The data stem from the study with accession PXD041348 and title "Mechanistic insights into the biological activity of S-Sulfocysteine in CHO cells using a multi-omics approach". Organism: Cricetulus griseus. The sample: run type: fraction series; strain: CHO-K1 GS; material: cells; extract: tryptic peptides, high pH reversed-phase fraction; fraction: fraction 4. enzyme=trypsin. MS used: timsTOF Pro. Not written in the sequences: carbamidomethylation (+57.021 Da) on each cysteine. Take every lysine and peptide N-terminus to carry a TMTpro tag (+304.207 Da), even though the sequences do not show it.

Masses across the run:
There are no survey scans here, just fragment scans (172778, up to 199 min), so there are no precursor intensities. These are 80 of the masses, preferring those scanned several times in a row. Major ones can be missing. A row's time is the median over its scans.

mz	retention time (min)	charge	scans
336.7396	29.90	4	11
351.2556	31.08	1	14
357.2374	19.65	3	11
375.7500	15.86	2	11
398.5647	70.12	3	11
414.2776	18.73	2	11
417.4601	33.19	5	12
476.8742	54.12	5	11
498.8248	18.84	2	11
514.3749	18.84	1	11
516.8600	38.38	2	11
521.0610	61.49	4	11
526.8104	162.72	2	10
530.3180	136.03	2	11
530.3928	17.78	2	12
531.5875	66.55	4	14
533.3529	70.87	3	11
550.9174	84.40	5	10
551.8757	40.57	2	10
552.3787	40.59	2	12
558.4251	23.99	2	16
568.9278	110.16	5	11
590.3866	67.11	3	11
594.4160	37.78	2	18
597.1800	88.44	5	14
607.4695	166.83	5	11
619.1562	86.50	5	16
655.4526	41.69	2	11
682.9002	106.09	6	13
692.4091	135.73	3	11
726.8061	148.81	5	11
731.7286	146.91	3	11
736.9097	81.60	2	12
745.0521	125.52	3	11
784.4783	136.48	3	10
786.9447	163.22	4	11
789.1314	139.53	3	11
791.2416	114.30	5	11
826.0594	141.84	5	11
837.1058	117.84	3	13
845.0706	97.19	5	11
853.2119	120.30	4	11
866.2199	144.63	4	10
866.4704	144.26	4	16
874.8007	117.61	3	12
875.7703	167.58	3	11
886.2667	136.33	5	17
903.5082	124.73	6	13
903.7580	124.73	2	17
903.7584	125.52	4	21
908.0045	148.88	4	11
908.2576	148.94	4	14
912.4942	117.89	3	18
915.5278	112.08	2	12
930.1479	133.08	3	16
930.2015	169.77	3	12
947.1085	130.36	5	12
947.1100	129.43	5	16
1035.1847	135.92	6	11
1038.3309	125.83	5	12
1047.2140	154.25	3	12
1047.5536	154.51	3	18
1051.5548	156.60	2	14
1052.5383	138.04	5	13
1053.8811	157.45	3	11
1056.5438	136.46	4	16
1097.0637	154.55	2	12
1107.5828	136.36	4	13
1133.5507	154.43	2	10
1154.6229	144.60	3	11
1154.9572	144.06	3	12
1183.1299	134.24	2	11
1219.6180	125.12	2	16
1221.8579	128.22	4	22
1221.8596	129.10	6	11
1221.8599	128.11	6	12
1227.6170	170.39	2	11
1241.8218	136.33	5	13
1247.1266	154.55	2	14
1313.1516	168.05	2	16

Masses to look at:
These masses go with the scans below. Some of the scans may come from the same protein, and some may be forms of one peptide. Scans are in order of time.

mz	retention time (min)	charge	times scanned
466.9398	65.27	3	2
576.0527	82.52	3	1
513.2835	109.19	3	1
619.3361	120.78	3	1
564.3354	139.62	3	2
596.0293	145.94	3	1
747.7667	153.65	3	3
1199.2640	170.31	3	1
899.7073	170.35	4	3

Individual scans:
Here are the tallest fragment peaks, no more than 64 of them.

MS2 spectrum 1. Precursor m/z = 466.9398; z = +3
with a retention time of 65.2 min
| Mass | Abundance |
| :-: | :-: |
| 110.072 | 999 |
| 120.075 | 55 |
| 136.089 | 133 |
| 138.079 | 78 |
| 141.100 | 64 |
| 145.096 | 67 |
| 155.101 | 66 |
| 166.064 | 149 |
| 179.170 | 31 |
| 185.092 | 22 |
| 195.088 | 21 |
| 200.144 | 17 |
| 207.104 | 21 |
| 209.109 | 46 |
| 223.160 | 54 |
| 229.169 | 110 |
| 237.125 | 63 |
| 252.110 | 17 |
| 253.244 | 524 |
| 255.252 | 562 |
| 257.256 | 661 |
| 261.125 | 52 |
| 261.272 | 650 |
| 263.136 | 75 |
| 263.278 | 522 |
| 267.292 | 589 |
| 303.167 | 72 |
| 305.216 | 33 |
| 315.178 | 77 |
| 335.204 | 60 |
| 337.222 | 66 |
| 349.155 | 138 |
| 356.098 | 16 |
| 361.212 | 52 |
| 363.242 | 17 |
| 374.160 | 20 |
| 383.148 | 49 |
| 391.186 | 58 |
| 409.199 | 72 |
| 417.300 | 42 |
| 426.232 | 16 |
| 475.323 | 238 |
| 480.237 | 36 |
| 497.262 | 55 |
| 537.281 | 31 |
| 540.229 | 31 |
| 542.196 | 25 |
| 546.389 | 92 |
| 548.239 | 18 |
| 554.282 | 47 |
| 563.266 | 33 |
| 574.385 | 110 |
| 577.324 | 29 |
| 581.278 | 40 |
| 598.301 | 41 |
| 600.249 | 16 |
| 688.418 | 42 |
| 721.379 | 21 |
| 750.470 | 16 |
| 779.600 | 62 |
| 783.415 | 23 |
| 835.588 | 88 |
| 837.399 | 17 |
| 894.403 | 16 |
Best candidate: IGVNLTAHNR - probable
Protein: a variant or close relative of Pyrroline-5-carboxylate reductase (Pycr2, G3HV63)
Peaks accounted for:
- 110.072: imm(H)
- 475.323: b2
- 574.385: b3
- 546.389: a3
- 409.199: y3-17
- 497.262: y4
- 688.418: b4
- 598.301: y5
- 581.278: y5-17
- 480.237: y4-17

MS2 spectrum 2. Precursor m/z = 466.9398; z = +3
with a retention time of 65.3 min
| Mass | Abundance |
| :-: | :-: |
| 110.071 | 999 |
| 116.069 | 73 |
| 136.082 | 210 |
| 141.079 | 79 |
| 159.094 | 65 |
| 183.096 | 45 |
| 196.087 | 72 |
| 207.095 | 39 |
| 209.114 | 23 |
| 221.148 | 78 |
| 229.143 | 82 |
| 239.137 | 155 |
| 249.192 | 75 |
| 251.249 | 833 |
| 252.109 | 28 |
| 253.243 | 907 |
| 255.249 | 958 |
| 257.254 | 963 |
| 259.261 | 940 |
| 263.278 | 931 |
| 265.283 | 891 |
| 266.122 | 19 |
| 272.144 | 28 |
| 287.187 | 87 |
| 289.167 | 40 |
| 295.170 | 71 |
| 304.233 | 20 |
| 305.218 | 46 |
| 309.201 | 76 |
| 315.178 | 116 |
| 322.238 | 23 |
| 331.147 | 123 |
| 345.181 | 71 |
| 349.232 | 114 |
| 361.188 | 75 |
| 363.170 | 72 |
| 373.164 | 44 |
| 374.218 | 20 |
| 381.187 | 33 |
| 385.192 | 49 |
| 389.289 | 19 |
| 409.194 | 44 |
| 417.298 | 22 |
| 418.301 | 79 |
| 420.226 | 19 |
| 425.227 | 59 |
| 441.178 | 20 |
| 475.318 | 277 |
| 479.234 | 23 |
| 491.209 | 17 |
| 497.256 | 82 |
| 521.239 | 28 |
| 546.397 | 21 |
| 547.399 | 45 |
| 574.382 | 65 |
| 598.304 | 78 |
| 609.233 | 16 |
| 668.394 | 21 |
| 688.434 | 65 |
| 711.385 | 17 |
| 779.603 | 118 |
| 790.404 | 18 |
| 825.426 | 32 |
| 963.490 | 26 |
The same precursor as scan 1 and at about the same time. Shared peaks include scan 1's b2, b3, b4, y4 and y5.
Best candidate: IGVNLTAHNR - confident
Protein: a variant or close relative of Pyrroline-5-carboxylate reductase (Pycr2, G3HV63)
Peaks accounted for:
- 110.071: imm(H)
- 475.318: b2
- 497.256: y4
- 418.301: b1
- 598.304: y5
- 574.382: b3
- 688.434: b4
- 409.194: y3-17
- 289.167: y2
- 825.426: y7
- 546.397: a3
- 711.385: y6

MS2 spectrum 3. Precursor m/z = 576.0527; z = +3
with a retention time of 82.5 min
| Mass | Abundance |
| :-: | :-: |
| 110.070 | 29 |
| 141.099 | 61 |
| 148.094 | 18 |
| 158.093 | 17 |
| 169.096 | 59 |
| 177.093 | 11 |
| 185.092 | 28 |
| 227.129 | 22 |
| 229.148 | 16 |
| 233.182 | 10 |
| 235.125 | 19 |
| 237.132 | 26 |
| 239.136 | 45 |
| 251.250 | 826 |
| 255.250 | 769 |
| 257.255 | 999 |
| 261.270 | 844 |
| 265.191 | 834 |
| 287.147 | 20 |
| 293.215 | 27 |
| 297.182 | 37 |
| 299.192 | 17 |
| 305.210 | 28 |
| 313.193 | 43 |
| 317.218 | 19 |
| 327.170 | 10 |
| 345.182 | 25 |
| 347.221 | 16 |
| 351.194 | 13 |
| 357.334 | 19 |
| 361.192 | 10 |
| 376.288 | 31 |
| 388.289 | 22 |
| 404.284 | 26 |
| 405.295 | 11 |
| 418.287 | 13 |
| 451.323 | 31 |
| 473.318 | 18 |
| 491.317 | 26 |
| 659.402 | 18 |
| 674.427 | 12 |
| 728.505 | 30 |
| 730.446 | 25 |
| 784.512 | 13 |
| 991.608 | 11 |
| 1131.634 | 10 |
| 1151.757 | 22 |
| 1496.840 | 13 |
Best candidate: VSPAALKK - possible; or VSPAAIKK - possible
Protein: Pyrroline-5-carboxylate reductase (Pycr2, G3HV63)
Peaks accounted for (first sequence):
- 451.323: y1
- 376.288: a1
- 404.284: b1
- 491.317: b2
- 730.446: b5
- 659.402: b4

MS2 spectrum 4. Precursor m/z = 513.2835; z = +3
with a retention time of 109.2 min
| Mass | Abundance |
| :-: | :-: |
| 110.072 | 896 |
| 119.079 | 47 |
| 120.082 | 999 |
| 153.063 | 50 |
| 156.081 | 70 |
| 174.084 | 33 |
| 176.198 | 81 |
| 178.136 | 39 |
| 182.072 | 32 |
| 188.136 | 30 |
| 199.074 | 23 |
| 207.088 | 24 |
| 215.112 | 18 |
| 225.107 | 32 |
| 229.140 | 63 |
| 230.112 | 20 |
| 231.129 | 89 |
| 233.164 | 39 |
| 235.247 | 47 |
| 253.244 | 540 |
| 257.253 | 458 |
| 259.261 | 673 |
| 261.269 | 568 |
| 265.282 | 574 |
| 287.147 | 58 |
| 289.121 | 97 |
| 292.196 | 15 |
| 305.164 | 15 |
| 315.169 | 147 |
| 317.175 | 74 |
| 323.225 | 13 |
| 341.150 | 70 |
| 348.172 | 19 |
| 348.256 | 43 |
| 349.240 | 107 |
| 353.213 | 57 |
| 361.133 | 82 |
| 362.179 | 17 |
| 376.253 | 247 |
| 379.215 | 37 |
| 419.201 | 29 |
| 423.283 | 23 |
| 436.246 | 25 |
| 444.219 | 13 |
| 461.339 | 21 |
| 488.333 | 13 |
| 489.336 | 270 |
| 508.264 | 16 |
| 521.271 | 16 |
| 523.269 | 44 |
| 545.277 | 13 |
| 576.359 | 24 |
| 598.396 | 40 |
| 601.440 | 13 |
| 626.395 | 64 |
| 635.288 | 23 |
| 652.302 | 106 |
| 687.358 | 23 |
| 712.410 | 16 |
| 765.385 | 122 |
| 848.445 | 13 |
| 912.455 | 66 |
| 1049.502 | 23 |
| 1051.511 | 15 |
Best candidate: ALHFLESGGFR - confident
Protein: Pyrroline-5-carboxylate reductase (Pycr2, G3HV63)
Peaks accounted for:
- 120.082: imm(F)
- 110.072: imm(H)
- 489.336: b2
- 376.253: b1
- 765.385: y7
- 652.302: y6
- 912.455: y8
- 626.395: b3
- 523.269: y5
- 348.256: a1
- 598.396: a3
- 379.215: y3
- 419.201: y4-17
- 635.288: y6-17
- 1049.502: y9
- 461.339: a2
- 362.179: y3-17
- 305.164: y2-17

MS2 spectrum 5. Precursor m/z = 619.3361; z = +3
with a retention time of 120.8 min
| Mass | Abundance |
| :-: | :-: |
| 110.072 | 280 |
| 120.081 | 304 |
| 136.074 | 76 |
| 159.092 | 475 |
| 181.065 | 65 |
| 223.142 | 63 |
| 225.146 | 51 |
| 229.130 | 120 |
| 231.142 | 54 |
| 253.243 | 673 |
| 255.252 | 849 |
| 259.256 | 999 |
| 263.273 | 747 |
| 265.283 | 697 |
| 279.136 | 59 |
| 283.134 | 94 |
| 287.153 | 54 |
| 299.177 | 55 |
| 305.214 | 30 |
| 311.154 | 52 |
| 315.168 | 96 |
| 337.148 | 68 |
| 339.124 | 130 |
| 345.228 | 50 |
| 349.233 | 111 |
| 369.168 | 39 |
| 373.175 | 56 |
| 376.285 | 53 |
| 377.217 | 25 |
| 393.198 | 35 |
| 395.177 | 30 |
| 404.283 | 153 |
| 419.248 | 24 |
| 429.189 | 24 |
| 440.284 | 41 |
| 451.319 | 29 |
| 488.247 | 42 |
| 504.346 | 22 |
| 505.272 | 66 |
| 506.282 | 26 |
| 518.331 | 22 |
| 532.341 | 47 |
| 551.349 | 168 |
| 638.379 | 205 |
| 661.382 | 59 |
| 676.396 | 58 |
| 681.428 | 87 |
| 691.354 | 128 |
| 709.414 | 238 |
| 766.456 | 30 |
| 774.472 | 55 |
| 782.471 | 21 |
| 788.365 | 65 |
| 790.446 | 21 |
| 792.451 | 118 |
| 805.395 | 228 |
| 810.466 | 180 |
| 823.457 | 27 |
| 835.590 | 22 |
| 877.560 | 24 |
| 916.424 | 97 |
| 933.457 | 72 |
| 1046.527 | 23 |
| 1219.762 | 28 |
Best candidate: VFSATLQNWQTTR - confident
Protein: Exportin-T (Xpot, G3H9J8)
Peaks accounted for:
- 159.092: imm(W)
- 120.081: imm(F)
- 709.414: b4
- 805.395: y6
- 638.379: b3
- 810.466: b5
- 551.349: b2
- 404.283: b1
- 691.354: y5
- 792.451: b5-18
- 916.424: y7-17
- 681.428: a4
- 933.457: y7
- 505.272: y4
- 788.365: y6-17
- 376.285: a1
- 488.247: y4-17
- 305.214: cleaved tag
- 377.217: y3
- 429.189: QNW internal
- 1046.527: y8
- 782.471: a5

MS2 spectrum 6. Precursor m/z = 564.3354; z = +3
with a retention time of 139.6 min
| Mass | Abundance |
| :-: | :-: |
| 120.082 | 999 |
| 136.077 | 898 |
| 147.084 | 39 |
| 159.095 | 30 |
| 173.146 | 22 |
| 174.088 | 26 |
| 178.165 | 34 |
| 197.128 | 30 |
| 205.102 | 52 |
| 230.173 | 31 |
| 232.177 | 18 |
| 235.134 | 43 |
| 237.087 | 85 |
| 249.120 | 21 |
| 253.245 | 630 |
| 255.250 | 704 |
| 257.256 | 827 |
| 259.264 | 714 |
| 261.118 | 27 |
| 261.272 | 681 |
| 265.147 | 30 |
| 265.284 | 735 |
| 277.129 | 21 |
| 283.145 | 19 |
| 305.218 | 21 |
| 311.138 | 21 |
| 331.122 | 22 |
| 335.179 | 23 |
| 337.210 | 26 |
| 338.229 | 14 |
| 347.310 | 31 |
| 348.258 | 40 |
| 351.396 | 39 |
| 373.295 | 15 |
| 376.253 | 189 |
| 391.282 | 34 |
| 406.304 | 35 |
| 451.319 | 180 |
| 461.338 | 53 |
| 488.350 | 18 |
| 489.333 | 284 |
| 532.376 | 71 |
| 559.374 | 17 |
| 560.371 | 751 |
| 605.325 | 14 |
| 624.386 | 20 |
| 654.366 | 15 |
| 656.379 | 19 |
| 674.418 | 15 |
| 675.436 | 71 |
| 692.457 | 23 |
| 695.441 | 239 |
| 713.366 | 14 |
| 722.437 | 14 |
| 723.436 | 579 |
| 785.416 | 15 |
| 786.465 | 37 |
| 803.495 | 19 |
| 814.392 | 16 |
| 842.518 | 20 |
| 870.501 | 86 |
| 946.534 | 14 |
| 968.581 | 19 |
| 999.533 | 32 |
Best candidate: ALAYFEQLK - confident
Protein: Exportin-T (Xpot, G3H9J8)
Peaks accounted for:
- 120.082: imm(F)
- 136.077: imm(Y)
- 560.371: b3
- 723.436: b4
- 489.333: b2
- 695.441: a4
- 376.253: b1
- 451.319: y1
- 870.501: b5
- 532.376: a3
- 675.436: y3-17
- 461.338: a2
- 348.258: a1
- 999.533: b6
- 692.457: y3
- 311.138: YF internal
- 803.495: y4-18
- 283.145: YF-28 internal
- 968.581: y5

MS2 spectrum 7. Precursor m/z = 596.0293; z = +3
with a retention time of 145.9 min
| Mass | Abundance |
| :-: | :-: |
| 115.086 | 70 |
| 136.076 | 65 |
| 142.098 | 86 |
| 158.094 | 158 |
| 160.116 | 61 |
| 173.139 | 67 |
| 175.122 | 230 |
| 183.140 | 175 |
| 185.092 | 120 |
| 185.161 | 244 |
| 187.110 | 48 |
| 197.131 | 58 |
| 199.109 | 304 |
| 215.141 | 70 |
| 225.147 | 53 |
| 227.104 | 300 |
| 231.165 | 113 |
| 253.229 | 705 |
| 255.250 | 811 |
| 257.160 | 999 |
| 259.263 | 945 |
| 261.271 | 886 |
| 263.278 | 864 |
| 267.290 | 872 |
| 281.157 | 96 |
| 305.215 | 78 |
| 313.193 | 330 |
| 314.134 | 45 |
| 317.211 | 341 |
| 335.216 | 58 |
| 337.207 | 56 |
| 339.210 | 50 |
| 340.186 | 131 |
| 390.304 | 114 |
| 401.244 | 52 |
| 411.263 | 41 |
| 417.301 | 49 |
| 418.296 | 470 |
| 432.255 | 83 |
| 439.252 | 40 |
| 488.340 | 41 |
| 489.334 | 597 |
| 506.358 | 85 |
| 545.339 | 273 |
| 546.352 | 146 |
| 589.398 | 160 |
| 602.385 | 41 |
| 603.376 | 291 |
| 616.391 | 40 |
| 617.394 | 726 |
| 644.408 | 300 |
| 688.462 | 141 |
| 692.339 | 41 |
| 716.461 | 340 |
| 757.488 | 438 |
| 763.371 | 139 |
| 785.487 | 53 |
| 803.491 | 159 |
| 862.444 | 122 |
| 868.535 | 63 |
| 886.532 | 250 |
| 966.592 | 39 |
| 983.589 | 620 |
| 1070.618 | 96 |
Best candidate: LAQVSPELVLASVR - confident
Protein: Exportin-T (Xpot, G3H9J8)
Peaks accounted for:
- 257.160: y2-17
- 617.394: b3
- 983.589: y9
- 489.334: b2
- 418.296: b1
- 757.488: y7
- 716.461: b4
- 644.408: y6
- 545.339: y5
- 886.532: y8
- 589.398: a3
- 803.491: b5
- 158.094: y1-17
- 688.462: a4
- 340.186: PEL internal
- 390.304: a1
- 1070.618: y10
- 432.255: y4
- 305.215: cleaved tag
- 785.487: b5-18
- 314.134: SPE internal
- 439.252: PELV internal

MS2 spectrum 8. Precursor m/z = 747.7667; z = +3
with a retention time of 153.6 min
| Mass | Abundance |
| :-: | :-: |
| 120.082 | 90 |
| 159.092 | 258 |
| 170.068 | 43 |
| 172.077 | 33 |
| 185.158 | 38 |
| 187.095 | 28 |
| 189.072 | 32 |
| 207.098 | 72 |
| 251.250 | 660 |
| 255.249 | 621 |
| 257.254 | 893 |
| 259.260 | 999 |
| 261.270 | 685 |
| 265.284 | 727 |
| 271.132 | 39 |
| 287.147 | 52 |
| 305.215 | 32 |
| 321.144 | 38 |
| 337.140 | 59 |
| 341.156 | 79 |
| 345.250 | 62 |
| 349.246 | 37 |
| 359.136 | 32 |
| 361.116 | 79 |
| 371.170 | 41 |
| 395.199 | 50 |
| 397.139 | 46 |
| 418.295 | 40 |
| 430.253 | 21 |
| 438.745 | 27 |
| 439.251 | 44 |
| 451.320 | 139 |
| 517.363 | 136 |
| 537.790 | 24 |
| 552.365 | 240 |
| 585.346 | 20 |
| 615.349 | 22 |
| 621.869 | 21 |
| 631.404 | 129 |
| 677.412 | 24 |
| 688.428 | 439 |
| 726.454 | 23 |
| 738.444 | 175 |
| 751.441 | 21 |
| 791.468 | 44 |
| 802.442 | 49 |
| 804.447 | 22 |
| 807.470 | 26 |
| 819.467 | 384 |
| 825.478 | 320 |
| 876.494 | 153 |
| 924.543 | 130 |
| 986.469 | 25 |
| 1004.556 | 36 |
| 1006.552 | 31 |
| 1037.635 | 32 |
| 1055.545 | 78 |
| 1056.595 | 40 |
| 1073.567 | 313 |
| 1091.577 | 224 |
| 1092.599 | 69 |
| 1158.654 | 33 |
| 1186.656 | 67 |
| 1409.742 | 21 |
Best candidate: LVNGMGQSLIVSWTK - confident
Protein: Exportin-T (Xpot, G3H9J8)
Peaks accounted for:
- 688.428: b4
- 819.467: b5
- 825.478: y4
- 1073.567: b8-18
- 159.092: imm(W)
- 552.365: y2
- 1091.577: b8
- 738.444: y3
- 876.494: b6
- 451.320: y1
- 517.363: b2
- 924.543: y5
- 631.404: b3
- 1186.656: b9-18
- 802.442: b5-17
- 791.468: a5
- 418.295: b1
- 1004.556: b7
- 1037.635: y6
- 305.215: cleaved tag
- 807.470: y4-18

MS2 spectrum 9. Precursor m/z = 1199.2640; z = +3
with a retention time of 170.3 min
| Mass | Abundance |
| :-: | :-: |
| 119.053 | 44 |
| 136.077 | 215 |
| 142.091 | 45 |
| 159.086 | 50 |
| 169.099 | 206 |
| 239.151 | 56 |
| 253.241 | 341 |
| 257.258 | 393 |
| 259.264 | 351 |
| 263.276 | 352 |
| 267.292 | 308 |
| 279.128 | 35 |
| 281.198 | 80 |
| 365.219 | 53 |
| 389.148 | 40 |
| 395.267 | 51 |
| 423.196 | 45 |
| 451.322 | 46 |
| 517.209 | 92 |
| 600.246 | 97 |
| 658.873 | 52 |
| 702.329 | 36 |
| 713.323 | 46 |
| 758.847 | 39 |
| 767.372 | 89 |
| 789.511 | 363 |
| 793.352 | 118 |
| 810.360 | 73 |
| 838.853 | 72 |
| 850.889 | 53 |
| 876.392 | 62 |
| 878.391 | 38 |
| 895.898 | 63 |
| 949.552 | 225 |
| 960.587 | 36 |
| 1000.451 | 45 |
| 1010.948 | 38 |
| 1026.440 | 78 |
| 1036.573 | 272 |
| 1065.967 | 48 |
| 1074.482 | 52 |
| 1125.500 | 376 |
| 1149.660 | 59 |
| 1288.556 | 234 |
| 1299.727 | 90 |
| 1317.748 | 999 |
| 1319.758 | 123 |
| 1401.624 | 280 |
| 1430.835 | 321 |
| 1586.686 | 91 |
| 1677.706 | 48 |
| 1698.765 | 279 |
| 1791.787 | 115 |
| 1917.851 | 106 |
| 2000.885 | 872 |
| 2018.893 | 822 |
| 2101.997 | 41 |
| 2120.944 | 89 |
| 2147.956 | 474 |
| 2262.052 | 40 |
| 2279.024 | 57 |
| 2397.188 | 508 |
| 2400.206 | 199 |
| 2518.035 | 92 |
Best candidate: QCGCSEVYLDCLQTFLPALSCPLQK - confident
Protein: Exportin-T (Xpot, G3H9J8)
Peaks accounted for:
- 1317.748: y9
- 2000.885: b14-18
- 2018.893: b14
- 2147.956: b15-18
- 1125.500: b7
- 789.511: y4
- 1430.835: y10
- 1401.624: b9
- 1036.573: y6
- 1288.556: b8
- 949.552: y5
- 136.077: imm(Y)
- 169.099: PA internal
- 1917.851: b13
- 517.209: DCLQ internal
- 1299.727: y9-18
- 1026.440: b6
- 810.360: b4
- 1149.660: y7
- 2279.024: b16
- 395.267: y4^2
- 451.322: y1
- 389.148: LDC internal
- 2262.052: b16-17

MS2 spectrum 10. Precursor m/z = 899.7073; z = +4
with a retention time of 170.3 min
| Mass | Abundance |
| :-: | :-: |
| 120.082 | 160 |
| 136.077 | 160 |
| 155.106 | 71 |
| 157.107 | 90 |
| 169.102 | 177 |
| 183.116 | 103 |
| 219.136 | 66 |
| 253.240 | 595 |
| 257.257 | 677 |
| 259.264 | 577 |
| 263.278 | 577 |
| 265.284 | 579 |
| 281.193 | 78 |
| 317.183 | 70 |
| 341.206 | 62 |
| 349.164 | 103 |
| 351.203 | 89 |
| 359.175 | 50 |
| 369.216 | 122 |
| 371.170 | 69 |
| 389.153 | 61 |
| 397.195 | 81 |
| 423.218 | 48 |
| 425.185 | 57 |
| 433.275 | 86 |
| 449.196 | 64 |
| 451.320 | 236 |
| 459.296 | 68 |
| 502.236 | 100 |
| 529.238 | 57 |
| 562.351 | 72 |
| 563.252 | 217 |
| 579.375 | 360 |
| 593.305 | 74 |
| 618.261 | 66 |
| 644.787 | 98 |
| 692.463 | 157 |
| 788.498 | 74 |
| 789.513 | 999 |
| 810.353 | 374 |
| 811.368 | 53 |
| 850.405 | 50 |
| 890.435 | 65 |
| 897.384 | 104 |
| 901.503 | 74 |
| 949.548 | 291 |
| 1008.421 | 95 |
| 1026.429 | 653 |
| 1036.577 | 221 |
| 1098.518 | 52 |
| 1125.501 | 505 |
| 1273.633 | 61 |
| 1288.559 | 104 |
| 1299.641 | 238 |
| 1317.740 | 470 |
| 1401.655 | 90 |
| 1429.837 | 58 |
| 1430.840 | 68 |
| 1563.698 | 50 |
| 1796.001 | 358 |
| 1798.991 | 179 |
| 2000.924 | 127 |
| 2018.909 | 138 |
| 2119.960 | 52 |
Same neutral mass as scan 9, at another charge and at about the same time. Shared peaks include scan 9's b9, b14, y1, y4, y5, y6, y9 and y10.
Best candidate: QCGCSEVYLDCLQTFLPALSCPLQK - confident
Protein: Exportin-T (Xpot, G3H9J8)
Peaks accounted for:
- 789.513: y4
- 1026.429: b6
- 1125.501: b7
- 1317.740: y9
- 810.353: b4
- 579.375: y2
- 949.548: y5
- 451.320: y1
- 1036.577: y6
- 136.077: imm(Y)
- 120.082: imm(F)
- 692.463: y3
- 2018.909: b14
- 369.216: PALS internal
- 897.384: b5
- 1288.559: b8
- 502.236: LDCL internal
- 1008.421: b6-18
- 1401.655: b9
- 433.275: b1
- 593.305: b2
- 562.351: y2-17
- 1430.840: y10

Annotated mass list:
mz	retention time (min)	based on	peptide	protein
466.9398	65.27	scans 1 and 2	IGVNLTAHNR	a variant or close relative of Pycr2
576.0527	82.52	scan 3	VSPAALKK (I or L uncertain)	Pycr2
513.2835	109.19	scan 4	ALHFLESGGFR	Pycr2
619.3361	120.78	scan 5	VFSATLQNWQTTR	Xpot
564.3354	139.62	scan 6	ALAYFEQLK	Xpot
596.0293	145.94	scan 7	LAQVSPELVLASVR	Xpot
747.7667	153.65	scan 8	LVNGMGQSLIVSWTK	Xpot
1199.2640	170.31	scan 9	QCGCSEVYLDCLQTFLPALSCPLQK	Xpot
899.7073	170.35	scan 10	QCGCSEVYLDCLQTFLPALSCPLQK	Xpot

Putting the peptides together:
- Scans 1, 2, 3 and 4: 3 peptides of Pyrroline-5-carboxylate reductase (Pycr2, G3HV63) or of its close relatives.
- Scans 5, 6, 7, 8, 9 and 10: 5 peptides of Exportin-T (Xpot, G3H9J8). These scans cover residues 21-29, 294-308, 415-428, 430-442 and 673-697 of its 962 residues.